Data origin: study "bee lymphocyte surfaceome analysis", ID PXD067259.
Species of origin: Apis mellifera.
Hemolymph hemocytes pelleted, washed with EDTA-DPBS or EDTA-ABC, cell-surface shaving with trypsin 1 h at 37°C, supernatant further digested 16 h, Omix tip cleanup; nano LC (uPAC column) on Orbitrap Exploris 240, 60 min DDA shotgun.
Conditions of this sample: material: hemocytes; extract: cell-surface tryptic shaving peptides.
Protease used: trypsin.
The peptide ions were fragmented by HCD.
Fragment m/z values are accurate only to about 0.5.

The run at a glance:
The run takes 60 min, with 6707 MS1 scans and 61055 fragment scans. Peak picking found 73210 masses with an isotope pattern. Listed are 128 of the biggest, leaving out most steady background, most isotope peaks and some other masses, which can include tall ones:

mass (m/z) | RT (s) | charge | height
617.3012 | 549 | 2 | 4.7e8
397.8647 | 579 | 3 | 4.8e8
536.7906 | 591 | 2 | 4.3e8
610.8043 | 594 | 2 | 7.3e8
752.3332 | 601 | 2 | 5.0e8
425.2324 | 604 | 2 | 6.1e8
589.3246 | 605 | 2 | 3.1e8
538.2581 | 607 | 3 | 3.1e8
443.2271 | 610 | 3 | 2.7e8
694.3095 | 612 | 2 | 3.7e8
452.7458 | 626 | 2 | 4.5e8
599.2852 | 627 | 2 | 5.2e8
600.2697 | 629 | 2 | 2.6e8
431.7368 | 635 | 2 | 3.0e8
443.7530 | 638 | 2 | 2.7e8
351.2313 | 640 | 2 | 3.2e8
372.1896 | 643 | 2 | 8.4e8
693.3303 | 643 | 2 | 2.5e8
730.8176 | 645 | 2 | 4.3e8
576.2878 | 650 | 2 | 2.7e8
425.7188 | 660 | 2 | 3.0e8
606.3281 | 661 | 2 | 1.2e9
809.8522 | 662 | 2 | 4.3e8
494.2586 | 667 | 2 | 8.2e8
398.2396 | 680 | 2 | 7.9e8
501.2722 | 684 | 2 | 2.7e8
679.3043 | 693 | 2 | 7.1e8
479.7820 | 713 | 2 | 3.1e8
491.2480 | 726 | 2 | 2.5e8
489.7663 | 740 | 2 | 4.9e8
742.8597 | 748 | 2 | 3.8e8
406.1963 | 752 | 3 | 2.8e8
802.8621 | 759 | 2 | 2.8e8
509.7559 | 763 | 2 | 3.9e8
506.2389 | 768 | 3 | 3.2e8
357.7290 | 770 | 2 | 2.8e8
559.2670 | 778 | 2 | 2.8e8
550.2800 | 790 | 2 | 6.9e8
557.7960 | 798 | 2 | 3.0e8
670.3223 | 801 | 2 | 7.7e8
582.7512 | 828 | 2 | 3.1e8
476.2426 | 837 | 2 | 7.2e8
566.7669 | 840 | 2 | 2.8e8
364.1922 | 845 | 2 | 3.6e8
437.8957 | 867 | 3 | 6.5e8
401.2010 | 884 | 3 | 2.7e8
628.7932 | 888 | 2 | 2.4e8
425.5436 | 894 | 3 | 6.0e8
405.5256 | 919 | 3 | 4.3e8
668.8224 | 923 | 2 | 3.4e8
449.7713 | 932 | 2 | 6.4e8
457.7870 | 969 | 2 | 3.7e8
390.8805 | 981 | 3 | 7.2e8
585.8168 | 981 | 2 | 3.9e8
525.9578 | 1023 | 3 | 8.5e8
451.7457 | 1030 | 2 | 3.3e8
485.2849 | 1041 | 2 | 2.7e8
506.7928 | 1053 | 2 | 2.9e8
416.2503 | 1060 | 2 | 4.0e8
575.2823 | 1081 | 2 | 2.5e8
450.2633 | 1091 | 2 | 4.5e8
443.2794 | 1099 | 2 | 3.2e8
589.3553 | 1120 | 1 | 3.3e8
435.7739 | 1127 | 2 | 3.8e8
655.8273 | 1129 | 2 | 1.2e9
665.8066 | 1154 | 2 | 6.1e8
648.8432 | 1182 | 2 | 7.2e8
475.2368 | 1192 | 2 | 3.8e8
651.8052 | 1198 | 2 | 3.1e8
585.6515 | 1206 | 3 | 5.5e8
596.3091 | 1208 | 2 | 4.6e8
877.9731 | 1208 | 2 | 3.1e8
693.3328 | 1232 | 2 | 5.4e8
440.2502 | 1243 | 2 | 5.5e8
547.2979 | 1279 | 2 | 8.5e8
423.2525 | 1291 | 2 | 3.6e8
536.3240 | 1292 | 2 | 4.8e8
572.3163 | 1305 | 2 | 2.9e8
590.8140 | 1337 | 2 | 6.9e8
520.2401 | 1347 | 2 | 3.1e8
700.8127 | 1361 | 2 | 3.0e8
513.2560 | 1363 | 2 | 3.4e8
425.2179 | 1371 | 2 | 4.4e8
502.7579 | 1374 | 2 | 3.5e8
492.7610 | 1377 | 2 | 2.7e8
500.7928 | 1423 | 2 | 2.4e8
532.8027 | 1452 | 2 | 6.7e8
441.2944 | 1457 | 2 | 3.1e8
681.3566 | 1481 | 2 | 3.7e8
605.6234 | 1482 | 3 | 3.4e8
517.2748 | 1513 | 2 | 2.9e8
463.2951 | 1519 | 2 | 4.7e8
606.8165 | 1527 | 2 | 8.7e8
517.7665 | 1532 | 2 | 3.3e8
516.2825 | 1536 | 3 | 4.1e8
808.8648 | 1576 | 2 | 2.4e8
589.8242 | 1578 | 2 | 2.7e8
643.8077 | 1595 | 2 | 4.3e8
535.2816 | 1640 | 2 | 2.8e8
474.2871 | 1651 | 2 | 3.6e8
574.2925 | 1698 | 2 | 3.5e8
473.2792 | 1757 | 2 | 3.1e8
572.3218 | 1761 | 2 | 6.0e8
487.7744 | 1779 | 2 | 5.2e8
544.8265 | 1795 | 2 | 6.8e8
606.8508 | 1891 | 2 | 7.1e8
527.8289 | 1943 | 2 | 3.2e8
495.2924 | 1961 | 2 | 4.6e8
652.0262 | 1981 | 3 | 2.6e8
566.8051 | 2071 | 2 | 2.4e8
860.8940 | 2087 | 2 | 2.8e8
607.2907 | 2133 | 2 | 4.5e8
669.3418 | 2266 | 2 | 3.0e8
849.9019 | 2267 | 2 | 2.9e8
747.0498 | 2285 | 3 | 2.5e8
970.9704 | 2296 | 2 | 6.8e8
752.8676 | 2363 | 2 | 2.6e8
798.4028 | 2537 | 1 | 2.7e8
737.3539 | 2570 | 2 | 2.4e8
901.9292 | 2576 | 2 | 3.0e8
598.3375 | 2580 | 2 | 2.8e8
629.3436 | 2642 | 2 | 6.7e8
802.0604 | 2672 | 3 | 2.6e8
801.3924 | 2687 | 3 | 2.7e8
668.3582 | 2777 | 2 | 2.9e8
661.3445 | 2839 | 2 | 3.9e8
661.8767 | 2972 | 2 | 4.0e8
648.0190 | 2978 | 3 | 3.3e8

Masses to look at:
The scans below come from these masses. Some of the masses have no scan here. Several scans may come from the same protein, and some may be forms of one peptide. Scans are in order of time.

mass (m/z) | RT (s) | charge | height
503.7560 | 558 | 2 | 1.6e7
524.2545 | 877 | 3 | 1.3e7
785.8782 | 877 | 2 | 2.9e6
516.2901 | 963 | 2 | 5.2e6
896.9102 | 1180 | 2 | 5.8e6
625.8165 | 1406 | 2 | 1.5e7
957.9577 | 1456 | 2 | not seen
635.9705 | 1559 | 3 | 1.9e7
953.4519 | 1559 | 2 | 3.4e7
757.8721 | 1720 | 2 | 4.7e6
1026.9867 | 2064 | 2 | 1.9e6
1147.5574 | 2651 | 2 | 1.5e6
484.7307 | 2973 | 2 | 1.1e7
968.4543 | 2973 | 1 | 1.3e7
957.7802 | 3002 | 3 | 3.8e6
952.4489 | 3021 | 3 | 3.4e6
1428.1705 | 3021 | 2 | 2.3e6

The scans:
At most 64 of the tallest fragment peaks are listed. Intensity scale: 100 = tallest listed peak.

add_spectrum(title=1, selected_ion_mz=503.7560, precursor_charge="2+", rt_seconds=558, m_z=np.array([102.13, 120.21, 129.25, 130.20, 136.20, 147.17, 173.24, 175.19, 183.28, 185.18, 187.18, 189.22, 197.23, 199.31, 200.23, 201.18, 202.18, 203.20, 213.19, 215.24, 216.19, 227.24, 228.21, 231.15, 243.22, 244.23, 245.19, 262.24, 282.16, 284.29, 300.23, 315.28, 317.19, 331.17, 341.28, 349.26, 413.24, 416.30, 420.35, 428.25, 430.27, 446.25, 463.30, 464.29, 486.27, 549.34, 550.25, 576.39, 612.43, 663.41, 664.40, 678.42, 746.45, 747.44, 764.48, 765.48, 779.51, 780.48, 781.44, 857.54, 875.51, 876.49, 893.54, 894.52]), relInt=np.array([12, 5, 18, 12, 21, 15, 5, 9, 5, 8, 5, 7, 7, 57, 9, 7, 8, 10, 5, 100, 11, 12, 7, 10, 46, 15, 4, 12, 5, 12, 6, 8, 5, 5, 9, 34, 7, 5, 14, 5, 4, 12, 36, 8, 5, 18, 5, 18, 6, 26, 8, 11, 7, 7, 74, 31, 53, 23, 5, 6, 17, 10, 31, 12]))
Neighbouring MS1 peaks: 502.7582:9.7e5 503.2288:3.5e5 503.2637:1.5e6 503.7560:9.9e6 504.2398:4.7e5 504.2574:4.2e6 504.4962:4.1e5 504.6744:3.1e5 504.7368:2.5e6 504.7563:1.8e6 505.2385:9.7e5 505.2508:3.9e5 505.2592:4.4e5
Assignments:
mz,ion
147.17,y1
262.24,y2
349.26,y3
463.30,y4
576.39,y5
663.41,y6
764.48,y7
893.54,y8
243.22,b2
129.25,y1-H2O
331.17,y3-H2O
446.25,y4-NH3
746.45,y7-H2O
747.44,y7-NH3
875.51,y8-H2O
413.24,b4-H2O
215.24,a2
464.29,y4+i
664.40,y6+i
765.48,y7+i
894.52,y8+i
Best match: IETSLNSDK
Estimated probability: 99%
From: Hexamerin 70a (Hex70a, A0A8U0WQF3)

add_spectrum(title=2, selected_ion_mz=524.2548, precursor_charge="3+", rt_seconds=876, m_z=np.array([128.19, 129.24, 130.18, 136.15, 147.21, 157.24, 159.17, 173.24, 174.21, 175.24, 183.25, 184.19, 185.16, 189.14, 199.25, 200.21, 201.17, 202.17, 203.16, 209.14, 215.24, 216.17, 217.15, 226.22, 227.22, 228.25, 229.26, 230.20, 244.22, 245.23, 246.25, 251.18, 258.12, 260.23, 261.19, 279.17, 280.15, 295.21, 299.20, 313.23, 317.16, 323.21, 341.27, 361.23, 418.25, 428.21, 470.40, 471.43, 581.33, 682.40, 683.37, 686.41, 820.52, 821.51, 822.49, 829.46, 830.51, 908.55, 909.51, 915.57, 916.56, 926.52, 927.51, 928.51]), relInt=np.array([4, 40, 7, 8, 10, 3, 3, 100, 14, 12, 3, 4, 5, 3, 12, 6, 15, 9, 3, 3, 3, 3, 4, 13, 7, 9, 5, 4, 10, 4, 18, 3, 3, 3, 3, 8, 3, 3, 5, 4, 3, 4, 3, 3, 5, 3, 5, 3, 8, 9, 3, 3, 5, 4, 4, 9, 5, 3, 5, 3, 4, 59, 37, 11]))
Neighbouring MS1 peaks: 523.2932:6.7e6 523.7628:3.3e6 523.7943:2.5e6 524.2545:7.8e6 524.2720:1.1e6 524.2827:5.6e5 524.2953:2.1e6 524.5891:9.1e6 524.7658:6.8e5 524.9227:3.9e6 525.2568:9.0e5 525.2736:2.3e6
Assignments:
mz,ion
418.25,y3
581.33,y4
682.40,y5
829.46,y6
926.52,y7
201.17,b2
323.21,b6^2
173.24,a2
136.15,Y immonium
683.37,y5+i
830.51,y6+i
927.51,y7+i
Best match: SLNSDKPFTYNER
Estimated probability: 99%
From: Hexamerin 70a (Hex70a, A0A8U0WQF3)

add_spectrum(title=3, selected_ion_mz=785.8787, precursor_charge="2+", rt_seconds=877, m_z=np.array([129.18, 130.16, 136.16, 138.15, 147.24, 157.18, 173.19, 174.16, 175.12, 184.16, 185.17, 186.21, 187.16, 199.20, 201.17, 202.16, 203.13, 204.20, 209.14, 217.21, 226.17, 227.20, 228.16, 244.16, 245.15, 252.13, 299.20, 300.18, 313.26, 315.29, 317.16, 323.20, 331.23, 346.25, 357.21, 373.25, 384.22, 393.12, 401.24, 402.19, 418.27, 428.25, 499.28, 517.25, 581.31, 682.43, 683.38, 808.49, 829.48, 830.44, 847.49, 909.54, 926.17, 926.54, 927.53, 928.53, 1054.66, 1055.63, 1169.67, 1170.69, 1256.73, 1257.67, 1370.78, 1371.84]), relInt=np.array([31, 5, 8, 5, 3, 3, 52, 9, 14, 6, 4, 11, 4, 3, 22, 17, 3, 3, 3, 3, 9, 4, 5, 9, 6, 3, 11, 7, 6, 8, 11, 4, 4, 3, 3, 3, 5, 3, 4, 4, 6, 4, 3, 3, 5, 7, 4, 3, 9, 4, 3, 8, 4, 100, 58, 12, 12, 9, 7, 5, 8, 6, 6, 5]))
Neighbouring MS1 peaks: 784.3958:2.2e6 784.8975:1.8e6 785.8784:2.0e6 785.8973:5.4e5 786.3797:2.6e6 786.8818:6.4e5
The same neutral mass as scan 2, in a different charge state and at about the same time. Shared peaks include that scan's b2, y3, y4, y5, y6 and y7.
Assignments:
mz,ion
175.12,y1
418.27,y3
581.31,y4
682.43,y5
829.48,y6
926.54,y7
1054.66,y8
1169.67,y9
1256.73,y10
1370.78,y11
201.17,b2
315.29,b3
402.19,b4
517.25,b5
157.18,y1-H2O
401.24,y3-NH3
909.54,y7-NH3
184.16,b2-NH3
384.22,b4-H2O
499.28,b5-H2O
173.19,a2
136.16,Y immonium
683.38,y5+i
830.44,y6+i
927.53,y7+i
1055.63,y8+i
1170.69,y9+i
1257.67,y10+i
1371.84,y11+i
Best match: SLNSDKPFTYNER
Estimated probability: 99%
From: Hexamerin 70a (Hex70a, A0A8U0WQF3)

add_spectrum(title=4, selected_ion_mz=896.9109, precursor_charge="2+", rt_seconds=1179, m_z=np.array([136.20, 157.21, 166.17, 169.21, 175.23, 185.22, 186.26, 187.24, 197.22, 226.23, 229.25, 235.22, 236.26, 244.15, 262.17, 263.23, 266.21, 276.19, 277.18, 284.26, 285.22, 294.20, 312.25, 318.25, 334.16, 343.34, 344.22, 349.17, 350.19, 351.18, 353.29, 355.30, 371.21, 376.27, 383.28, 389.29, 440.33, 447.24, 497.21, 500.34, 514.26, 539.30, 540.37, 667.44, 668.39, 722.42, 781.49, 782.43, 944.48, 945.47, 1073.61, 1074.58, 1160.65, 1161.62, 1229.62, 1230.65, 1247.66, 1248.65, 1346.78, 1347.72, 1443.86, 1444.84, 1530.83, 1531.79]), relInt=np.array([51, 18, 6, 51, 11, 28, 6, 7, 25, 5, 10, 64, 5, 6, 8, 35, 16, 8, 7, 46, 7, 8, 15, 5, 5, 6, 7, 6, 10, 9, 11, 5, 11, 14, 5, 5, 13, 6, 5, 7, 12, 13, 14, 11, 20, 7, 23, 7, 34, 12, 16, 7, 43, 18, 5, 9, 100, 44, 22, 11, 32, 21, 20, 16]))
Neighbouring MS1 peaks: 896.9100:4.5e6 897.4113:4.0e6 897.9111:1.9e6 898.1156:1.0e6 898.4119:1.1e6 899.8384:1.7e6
Assignments:
mz,ion
175.23,y1
262.17,y2
376.27,y3
539.30,y4
667.44,y5
781.49,y6
944.48,y7
1073.61,y8
1160.65,y9
1247.66,y10
1346.78,y11
1443.86,y12
722.42,y12^2
1530.83,y13
263.23,b2
350.19,b3
447.24,b4
157.21,y1-H2O
1229.62,y10-H2O
1230.65,y10-NH3
235.22,a2
782.43,y6+i
945.47,y7+i
1074.58,y8+i
1161.62,y9+i
1248.65,y10+i
1347.72,y11+i
1444.84,y12+i
Best match: YVSPVSSEYNQYNSR
Estimated probability: 99%
From: Hexamerin 70a (Hex70a, A0A8U0WQF3)

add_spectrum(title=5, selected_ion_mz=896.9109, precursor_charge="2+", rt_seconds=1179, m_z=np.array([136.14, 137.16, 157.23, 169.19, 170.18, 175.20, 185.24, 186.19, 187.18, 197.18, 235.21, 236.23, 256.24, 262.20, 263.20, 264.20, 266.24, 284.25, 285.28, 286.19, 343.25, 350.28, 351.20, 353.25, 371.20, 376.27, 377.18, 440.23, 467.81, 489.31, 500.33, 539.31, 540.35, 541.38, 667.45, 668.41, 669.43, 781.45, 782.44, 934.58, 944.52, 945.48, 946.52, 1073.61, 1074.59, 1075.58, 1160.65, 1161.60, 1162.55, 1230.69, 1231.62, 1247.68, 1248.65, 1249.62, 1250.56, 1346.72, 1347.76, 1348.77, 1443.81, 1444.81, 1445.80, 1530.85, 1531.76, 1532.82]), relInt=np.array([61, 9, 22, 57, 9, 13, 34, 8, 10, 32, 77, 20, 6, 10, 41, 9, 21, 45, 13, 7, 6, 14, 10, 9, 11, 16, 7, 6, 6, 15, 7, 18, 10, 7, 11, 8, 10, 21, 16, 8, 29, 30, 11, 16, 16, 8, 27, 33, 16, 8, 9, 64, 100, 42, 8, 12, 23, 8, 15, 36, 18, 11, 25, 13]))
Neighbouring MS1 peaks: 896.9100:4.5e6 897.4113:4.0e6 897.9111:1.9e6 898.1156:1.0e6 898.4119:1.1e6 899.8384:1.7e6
The same precursor as scan 4 and at about the same time. Shared peaks include scan 4's y6, y7, y8, y9, y10, y11, y12 and y13.
Assignments:
mz,ion
175.20,y1
262.20,y2
376.27,y3
539.31,y4
667.45,y5
781.45,y6
944.52,y7
1073.61,y8
1160.65,y9
1247.68,y10
1346.72,y11
1443.81,y12
1530.85,y13
263.20,b2
350.28,b3
1531.76,b13
157.23,y1-H2O
235.21,a2
1532.82,b13+i
Best match: YVSPVSSEYNQYNSR
Estimated probability: 99%
From: Hexamerin 70a (Hex70a, A0A8U0WQF3)

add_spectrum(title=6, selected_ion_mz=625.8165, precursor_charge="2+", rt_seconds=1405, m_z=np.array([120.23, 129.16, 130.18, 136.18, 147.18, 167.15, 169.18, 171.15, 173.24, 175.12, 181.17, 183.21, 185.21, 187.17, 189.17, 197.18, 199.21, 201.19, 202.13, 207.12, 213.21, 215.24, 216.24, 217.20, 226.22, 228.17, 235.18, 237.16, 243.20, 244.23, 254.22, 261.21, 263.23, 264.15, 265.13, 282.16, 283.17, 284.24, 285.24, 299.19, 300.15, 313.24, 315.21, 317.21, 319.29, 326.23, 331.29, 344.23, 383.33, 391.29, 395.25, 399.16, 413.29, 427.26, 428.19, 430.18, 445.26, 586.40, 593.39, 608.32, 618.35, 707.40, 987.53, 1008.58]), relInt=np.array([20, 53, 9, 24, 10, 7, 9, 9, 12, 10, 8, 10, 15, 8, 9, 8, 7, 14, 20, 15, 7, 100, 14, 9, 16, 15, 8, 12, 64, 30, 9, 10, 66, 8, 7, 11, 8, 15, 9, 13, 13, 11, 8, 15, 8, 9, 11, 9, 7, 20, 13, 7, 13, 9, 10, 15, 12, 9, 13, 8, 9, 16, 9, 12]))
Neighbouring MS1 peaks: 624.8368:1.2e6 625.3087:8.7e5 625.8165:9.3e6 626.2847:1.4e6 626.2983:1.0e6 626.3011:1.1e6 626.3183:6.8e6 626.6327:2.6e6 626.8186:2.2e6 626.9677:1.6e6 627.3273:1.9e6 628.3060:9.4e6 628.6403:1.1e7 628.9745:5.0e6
Relative to scan 1, this peptide measures about 244.12 Da heavier. Shared peaks include that scan's b2. Shifted by that mass: that scan's y1 to 391.29 (y3 here), y3 to 593.39 (y5 here), y4 to 707.40 (y6 here), y7 to 1008.58 (y9 here).
Assignments:
mz,ion
263.23,y2
391.29,y3
593.39,y5
707.40,y6
1008.58,y9
243.20,b2
344.23,b3
326.23,b3-H2O
413.29,b4-H2O
215.24,a2
120.23,F immonium
Best match: IETSLNSDKPF
Estimated probability: 99%
From: Hexamerin 70a (Hex70a, A0A8U0WQF3)

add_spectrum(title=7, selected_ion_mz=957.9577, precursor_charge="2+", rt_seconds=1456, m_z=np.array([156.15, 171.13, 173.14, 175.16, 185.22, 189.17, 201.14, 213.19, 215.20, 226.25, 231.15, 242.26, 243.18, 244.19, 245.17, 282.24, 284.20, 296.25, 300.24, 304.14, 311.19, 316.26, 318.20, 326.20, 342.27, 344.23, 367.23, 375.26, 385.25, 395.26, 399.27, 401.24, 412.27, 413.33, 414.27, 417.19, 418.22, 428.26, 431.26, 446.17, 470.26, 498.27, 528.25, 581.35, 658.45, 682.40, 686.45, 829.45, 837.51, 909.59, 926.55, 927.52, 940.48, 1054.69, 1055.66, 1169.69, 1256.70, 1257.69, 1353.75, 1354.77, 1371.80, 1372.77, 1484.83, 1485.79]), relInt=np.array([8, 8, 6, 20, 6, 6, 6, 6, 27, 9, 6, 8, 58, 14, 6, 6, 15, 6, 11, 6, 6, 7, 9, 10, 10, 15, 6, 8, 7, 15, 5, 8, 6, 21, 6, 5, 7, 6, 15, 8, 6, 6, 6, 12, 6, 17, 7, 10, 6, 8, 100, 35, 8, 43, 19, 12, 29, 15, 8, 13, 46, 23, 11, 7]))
Relative to scan 3, this peptide measures about 344.16 Da heavier. Shared peaks include scan 3's y3, y4, y5, y6, y7, y8, y9 and y10.
Assignments:
mz,ion
175.16,y1
304.14,y2
418.22,y3
581.35,y4
682.40,y5
829.45,y6
926.55,y7
1054.69,y8
1169.69,y9
1256.70,y10
1371.80,y11
686.45,y11^2
1484.83,y12
243.18,b2
344.23,b3
431.26,b4
401.24,y3-NH3
909.59,y7-NH3
1353.75,y11-H2O
1354.77,y11-NH3
326.20,b3-H2O
413.33,b4-H2O
215.20,a2
316.26,a3
927.52,y7+i
1055.66,y8+i
1257.69,y10+i
1372.77,y11+i
1485.79,y12+i
Best match: IETSLN(deam)SDKPFTYNER
Estimated probability: 55%
From: Hexamerin 70a (Hex70a, A0A8U0WQF3), if the peptide is right

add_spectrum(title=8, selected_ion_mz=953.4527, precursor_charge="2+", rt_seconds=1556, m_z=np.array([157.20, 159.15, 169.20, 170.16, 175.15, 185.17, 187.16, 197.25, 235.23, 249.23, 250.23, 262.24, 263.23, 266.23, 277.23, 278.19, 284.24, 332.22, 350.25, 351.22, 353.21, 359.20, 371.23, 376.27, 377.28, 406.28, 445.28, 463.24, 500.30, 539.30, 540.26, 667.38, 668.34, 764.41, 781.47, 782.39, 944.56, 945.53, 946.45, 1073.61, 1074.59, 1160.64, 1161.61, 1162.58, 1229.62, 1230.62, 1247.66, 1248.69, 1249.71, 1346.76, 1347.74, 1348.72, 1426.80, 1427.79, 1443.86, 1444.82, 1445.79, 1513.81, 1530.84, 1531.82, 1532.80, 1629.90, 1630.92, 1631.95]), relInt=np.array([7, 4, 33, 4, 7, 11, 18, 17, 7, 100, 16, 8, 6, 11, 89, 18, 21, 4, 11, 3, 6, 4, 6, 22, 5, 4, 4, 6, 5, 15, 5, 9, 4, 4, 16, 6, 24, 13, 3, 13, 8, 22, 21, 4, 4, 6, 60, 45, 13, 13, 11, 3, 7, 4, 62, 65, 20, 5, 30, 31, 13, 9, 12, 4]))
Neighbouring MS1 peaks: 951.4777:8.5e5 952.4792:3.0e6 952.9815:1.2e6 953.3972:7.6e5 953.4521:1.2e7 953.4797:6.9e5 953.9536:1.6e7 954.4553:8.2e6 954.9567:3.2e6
Relative to scan 4, this peptide measures about 113.08 Da heavier. Recurring here: scan 4's y5, y6, y8, y9, y10, y11, y12 and y13. Shifted by that mass: that scan's b3 to 463.24 (b4 here).
Assignments:
mz,ion
175.15,y1
262.24,y2
539.30,y4
667.38,y5
781.47,y6
1073.61,y8
1160.64,y9
1247.66,y10
1346.76,y11
1443.86,y12
1530.84,y13
1629.90,y14
277.23,b2
463.24,b4
157.20,y1-H2O
359.20,y3-NH3
764.41,y6-NH3
1229.62,y10-H2O
1230.62,y10-NH3
1426.80,y12-NH3
445.28,b4-H2O
249.23,a2
376.27,y3 or b3
540.26,y4+i
668.34,y5+i
782.39,y6+i
1074.59,y8+i
1248.69,y10+i
1347.74,y11+i
1427.79,y12-NH3+i
1444.82,y12+i
1531.82,y13+i
Best match: LYVSPVSSEYNQYNSR
Estimated probability: 99%
From: Hexamerin 70a (Hex70a, A0A8U0WQF3)

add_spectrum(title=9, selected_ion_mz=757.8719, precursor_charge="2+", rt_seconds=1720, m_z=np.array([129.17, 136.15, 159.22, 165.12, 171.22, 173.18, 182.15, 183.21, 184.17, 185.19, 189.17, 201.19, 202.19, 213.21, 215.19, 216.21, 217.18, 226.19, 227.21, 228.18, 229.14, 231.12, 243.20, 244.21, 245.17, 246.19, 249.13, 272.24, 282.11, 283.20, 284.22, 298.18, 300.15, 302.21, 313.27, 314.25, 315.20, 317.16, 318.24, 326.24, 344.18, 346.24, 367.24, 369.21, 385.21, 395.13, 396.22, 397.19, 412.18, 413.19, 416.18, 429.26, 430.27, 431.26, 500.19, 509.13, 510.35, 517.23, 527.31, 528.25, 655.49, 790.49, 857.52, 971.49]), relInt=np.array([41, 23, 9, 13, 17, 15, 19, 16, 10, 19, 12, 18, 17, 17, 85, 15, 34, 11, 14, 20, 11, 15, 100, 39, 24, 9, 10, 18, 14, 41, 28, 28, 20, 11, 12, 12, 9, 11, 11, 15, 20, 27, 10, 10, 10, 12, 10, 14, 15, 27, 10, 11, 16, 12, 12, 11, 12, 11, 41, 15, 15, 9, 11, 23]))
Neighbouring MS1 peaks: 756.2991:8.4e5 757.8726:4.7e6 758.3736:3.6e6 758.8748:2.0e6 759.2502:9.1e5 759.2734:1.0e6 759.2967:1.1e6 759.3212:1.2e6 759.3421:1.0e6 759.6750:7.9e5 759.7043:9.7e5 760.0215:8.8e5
Against scan 6, the neutral mass is about 264.11 Da heavier. Recurring here: that scan's b2 and b3. Moved by the same mass: scan 6's y2 to 527.31 (y4 here), y3 to 655.49 (y5 here), y5 to 857.52 (y7 here), y6 to 971.49 (y8 here).
Assignments:
mz,ion
182.15,y1
283.20,y2
430.27,y3
527.31,y4
655.49,y5
857.52,y7
429.26,y7^2
971.49,y8
243.20,b2
344.18,b3
431.26,b4
326.24,b3-H2O
215.19,a2
413.19,b4-H2O or y3-NH3
136.15,Y immonium
528.25,y4+i
Best match: IETSLNSDKPFTY
Estimated probability: 99%
From: Hexamerin 70a (Hex70a, A0A8U0WQF3)

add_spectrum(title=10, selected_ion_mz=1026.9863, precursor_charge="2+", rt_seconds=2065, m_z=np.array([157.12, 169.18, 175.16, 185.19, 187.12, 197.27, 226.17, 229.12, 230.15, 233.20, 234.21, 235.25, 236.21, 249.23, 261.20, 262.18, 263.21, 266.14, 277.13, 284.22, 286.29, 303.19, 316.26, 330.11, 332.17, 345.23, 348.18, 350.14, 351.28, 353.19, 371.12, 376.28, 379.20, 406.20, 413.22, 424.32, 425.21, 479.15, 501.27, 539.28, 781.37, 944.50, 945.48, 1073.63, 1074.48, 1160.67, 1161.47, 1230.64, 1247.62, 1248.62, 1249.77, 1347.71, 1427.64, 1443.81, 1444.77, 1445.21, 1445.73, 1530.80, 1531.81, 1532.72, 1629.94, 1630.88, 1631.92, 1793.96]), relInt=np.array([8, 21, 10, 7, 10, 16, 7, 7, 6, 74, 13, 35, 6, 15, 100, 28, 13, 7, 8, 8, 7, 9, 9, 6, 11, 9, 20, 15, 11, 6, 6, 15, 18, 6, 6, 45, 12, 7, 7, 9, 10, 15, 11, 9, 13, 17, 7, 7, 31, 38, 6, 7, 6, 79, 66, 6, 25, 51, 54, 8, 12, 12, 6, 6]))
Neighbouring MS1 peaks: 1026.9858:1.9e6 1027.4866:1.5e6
Against scan 8, the neutral mass is about 147.07 Da heavier. Shared peaks include that scan's y4, y6, y8, y9, y10, y12, y13 and y14. Shifted by that mass: that scan's b2 to 424.32 (b3 here).
Assignments:
mz,ion
175.16,y1
262.18,y2
376.28,y3
539.28,y4
781.37,y6
944.50,y7
1073.63,y8
1160.67,y9
1247.62,y10
1443.81,y12
1530.80,y13
1629.94,y14
261.20,b2
424.32,b3
157.12,y1-H2O
1230.64,y10-NH3
406.20,b3-H2O
233.20,a2
425.21,b3+i
945.48,y7+i
1161.47,y9+i
1444.77,y12+i
1531.81,y13+i
1630.88,y14+i
Best match: FLYVSPVSSEYNQYNSR
Estimated probability: 99%
From: Hexamerin 70a (Hex70a, A0A8U0WQF3)

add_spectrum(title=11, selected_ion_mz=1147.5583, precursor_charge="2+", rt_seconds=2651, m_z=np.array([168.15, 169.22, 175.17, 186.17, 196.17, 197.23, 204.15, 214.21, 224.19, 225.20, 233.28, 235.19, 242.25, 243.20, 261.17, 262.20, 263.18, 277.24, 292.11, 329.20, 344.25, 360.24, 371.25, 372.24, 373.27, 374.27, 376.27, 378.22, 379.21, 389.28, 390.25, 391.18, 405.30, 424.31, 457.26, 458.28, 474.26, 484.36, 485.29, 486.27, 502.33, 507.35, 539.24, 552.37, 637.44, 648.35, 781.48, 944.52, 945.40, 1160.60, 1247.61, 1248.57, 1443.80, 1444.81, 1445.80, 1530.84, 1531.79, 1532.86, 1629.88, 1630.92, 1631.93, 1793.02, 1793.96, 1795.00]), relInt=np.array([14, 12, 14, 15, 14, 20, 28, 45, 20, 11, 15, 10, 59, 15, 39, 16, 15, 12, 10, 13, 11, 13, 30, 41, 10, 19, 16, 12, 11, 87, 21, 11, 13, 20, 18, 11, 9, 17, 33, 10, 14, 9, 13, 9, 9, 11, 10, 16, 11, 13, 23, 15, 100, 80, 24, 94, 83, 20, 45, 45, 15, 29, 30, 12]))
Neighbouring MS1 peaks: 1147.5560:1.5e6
Compared with scan 10, the neutral mass is about 241.14 Da heavier. The peaks in common include that scan's y4, y6, y7, y9, y10, y12, y13 and y14. Shifted by that mass: scan 10's b2 to 502.33 (b4 here).
Assignments:
mz,ion
175.17,y1
376.27,y3
539.24,y4
781.48,y6
944.52,y7
1160.60,y9
1247.61,y10
1443.80,y12
1530.84,y13
1629.88,y14
1793.02,y15
242.25,b2
389.28,b3
502.33,b4
224.19,b2-H2O
371.25,b3-H2O
372.24,b3-NH3
484.36,b4-H2O
485.29,b4-NH3
648.35,b5-NH3
214.21,a2
637.44,a5
373.27,b3-NH3+i
390.25,b3+i
486.27,b4-NH3+i
945.40,y7+i
1248.57,y10+i
1444.81,y12+i
1531.79,y13+i
1630.92,y14+i
1793.96,y15+i
Best match: QLFLYVSPVSSEYNQYNSR
Estimated probability: 99%
From: Hexamerin 70a (Hex70a, A0A8U0WQF3)

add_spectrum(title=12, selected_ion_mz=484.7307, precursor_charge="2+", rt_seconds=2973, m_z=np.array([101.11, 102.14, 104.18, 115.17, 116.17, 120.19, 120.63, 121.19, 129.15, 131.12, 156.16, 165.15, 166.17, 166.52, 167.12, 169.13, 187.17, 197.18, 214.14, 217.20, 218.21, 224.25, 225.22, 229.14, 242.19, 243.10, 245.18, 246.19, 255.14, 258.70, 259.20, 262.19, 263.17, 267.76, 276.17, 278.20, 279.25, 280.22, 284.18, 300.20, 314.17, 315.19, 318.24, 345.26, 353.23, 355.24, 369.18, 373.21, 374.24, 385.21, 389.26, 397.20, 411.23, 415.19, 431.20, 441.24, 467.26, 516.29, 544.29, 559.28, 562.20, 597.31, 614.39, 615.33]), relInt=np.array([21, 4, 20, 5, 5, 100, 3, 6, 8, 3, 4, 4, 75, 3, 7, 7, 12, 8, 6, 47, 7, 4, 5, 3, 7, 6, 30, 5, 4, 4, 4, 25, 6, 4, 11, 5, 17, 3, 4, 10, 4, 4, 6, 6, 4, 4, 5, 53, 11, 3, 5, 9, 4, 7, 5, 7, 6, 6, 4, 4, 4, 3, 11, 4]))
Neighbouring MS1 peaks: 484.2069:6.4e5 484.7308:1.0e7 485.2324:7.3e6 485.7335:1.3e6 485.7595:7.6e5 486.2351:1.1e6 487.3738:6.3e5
Assignments:
mz,ion
166.17,y1
279.25,y2
187.17,b2
318.24,b3
415.19,b4
562.20,b5
262.19,y2-NH3
169.13,b2-H2O
300.20,b3-H2O
397.20,b4-H2O
544.29,b5-H2O
104.18,M immonium
120.19,F immonium
Best match: EGMPFQLF
Estimated probability: 99%
From: Hexamerin 70a (Hex70a, A0A8U0WQF3)

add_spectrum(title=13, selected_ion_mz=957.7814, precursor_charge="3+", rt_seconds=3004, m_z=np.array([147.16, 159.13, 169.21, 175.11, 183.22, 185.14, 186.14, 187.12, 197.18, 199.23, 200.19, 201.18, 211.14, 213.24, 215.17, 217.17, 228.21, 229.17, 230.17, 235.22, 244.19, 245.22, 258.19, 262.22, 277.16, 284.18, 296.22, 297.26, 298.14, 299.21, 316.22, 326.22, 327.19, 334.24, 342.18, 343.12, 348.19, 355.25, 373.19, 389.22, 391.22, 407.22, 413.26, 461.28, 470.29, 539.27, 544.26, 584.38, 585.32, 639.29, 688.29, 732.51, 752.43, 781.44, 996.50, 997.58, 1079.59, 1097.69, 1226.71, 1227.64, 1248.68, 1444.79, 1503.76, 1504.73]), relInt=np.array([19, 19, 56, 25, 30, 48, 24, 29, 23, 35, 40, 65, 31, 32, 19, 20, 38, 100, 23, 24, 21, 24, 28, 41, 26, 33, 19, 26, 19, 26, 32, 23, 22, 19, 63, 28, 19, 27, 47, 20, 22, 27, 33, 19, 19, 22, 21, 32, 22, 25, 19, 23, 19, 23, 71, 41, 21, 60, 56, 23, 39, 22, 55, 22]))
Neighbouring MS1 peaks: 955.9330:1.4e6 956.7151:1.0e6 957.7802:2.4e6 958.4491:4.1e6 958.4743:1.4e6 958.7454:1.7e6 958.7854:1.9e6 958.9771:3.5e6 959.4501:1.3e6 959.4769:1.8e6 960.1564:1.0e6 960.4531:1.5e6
Against scan 11, this peptide measures about 577.22 Da heavier. Recurring here: that scan's y1, y4 and y6. Shifted by that mass: that scan's b4 to 1079.59 (b9 here).
Assignments:
mz,ion
175.11,y1
262.22,y2
539.27,y4
781.44,y6
391.22,y6^2
187.12,b2
1079.59,b9
1248.68,b21^2
244.19,y2-H2O
245.22,y2-NH3
688.29,b6-H2O
159.13,a2
334.24,b3 or y5^2
Best match: EGM(ox)PFQLFLYVSPVSSEYNQYNSR
Estimated probability: 90%
From: Hexamerin 70a (Hex70a, A0A8U0WQF3)

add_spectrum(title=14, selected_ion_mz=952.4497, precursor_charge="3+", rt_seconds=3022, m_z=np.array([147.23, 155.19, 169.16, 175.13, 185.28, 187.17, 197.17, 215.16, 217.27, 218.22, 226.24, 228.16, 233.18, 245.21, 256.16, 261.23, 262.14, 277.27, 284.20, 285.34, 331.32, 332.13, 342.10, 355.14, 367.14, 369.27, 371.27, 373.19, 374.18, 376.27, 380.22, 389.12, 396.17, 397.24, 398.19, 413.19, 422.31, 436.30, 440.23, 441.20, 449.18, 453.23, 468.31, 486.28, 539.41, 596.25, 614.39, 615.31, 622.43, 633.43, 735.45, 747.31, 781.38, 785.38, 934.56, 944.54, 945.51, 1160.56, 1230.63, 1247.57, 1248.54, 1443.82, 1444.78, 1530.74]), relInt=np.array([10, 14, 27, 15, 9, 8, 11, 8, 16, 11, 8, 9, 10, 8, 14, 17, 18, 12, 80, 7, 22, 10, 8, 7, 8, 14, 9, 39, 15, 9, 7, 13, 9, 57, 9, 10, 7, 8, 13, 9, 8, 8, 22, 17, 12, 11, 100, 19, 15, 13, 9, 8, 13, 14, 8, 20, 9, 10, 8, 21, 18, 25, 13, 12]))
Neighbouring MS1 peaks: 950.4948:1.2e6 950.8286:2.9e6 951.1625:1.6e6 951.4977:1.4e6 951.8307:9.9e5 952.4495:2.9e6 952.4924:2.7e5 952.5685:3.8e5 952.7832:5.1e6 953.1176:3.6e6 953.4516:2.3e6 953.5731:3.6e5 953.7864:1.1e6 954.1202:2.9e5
Compared with scan 13, the neutral mass is about 16.00 Da lighter. The peaks in common include that scan's b2, y1, y2, y4 and y6.
Assignments:
mz,ion
175.13,y1
262.14,y2
376.27,y3
539.41,y4
781.38,y6
944.54,y7
1160.56,y9
1247.57,y10
1443.82,y12
1530.74,y13
187.17,b2
245.21,y2-NH3
1230.63,y10-NH3
169.16,b2-H2O
397.24,b4-H2O
785.38,b7-H2O
398.19,b4-H2O+i
945.51,y7+i
1248.54,y10+i
1444.78,y12+i
Best match: EGMPFQLFLYVSPVSSEYNQYNSR
Estimated probability: 90%
From: Hexamerin 70a (Hex70a, A0A8U0WQF3)

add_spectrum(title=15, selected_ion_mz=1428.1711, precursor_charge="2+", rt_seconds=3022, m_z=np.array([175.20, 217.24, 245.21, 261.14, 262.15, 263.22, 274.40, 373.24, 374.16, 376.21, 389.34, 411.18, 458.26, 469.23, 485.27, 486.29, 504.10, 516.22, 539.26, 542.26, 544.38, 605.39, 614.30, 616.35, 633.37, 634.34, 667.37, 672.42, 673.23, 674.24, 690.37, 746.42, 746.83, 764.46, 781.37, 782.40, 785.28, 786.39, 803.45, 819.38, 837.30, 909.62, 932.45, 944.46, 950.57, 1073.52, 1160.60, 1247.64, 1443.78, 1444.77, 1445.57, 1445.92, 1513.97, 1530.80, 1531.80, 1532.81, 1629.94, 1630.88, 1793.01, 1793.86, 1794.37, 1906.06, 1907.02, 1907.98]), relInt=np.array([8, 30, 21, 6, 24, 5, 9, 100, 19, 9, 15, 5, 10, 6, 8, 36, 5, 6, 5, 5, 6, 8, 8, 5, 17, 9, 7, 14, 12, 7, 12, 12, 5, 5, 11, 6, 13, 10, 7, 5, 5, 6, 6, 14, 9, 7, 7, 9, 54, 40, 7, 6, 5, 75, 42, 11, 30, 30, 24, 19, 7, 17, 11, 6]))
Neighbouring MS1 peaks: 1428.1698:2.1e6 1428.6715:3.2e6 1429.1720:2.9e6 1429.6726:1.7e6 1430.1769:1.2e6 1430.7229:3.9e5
The same neutral mass as scan 14, at another charge and at about the same time. The peaks in common include that scan's y3, y4, y6, y7, y9, y10, y12 and y13.
Assignments:
mz,ion
175.20,y1
262.15,y2
376.21,y3
539.26,y4
667.37,y5
781.37,y6
944.46,y7
1073.52,y8
1160.60,y9
1247.64,y10
1443.78,y12
1530.80,y13
1629.94,y14
1793.01,y15
1906.06,y16
690.37,b6
803.45,b7
950.57,b8
245.21,y2-NH3
764.46,y6-NH3
544.38,b5-H2O
672.42,b6-H2O
785.28,b7-H2O
932.45,b8-H2O
782.40,y6+i
1444.77,y12+i
1531.80,y13+i
1630.88,y14+i
1793.86,y15+i
1907.02,y16+i
Best match: EGMPFQLFLYVSPVSSEYNQYNSR
Estimated probability: 99%
From: Hexamerin 70a (Hex70a, A0A8U0WQF3)

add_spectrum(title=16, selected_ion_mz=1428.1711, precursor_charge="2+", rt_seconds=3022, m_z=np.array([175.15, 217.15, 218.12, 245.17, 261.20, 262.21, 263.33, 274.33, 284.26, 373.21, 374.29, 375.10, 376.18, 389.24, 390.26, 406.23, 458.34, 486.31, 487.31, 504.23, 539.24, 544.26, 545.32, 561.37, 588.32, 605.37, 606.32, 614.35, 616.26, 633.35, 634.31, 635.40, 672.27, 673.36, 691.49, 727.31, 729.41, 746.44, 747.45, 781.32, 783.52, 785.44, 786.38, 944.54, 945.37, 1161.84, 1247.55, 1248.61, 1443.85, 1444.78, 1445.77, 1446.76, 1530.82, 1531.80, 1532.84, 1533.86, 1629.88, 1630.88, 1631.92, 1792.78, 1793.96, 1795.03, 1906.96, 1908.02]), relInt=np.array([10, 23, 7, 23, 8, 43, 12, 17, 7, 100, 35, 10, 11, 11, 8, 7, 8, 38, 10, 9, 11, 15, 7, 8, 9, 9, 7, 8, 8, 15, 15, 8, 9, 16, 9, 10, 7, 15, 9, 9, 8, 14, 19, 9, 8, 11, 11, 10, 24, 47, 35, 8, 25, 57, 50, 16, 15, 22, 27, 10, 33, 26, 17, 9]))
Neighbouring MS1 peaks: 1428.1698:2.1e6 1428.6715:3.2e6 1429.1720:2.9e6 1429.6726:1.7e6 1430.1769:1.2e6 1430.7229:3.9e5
The same precursor as scan 15 and at about the same time. The peaks in common include that scan's y4, y6, y7, y10, y12, y13, y14 and y15.
Assignments:
mz,ion
175.15,y1
262.21,y2
376.18,y3
539.24,y4
781.32,y6
944.54,y7
1247.55,y10
1443.85,y12
1530.82,y13
1629.88,y14
1792.78,y15
245.17,y2-NH3
544.26,b5-H2O
672.27,b6-H2O
673.36,b6-NH3
785.44,b7-H2O
786.38,b7-NH3
545.32,b5-H2O+i
1248.61,y10+i
Best match: EGMPFQLFLYVSPVSSEYNQYNSR
Estimated probability: 90%
From: Hexamerin 70a (Hex70a, A0A8U0WQF3)

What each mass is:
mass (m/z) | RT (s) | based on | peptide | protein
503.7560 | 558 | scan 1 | IETSLNSDK | Hex70a
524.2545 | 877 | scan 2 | SLNSDKPFTYNER | Hex70a
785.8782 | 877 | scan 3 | SLNSDKPFTYNER | Hex70a
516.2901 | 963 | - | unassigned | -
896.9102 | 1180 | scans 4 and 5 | YVSPVSSEYNQYNSR | Hex70a
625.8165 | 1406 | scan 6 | IETSLNSDKPF | Hex70a
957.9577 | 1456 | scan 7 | IETSLN(deam)SDKPFTYNER (uncertain) | Hex70a, if the peptide is right
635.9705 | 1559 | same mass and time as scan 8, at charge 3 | LYVSPVSSEYNQYNSR | Hex70a
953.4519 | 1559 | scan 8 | LYVSPVSSEYNQYNSR | Hex70a
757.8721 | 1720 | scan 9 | IETSLNSDKPFTY | Hex70a
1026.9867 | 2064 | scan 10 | FLYVSPVSSEYNQYNSR | Hex70a
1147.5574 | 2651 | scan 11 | QLFLYVSPVSSEYNQYNSR | Hex70a
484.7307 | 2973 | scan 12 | EGMPFQLF | Hex70a
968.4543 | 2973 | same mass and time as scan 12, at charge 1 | EGMPFQLF | Hex70a
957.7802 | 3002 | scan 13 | EGM(ox)PFQLFLYVSPVSSEYNQYNSR | Hex70a
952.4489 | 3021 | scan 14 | EGMPFQLFLYVSPVSSEYNQYNSR | Hex70a
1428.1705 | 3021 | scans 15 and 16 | EGMPFQLFLYVSPVSSEYNQYNSR | Hex70a

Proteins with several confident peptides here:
- Scans 1, 2, 3, 4, 5, 6, 8, 9, 10, 11, 12, 13, 14, 15 and 16: 10 peptides of Hexamerin 70a (Hex70a, A0A8U0WQF3). These scans cover residues 581-596 and 612-635 of its 684 residues. Scan 7 may belong here too.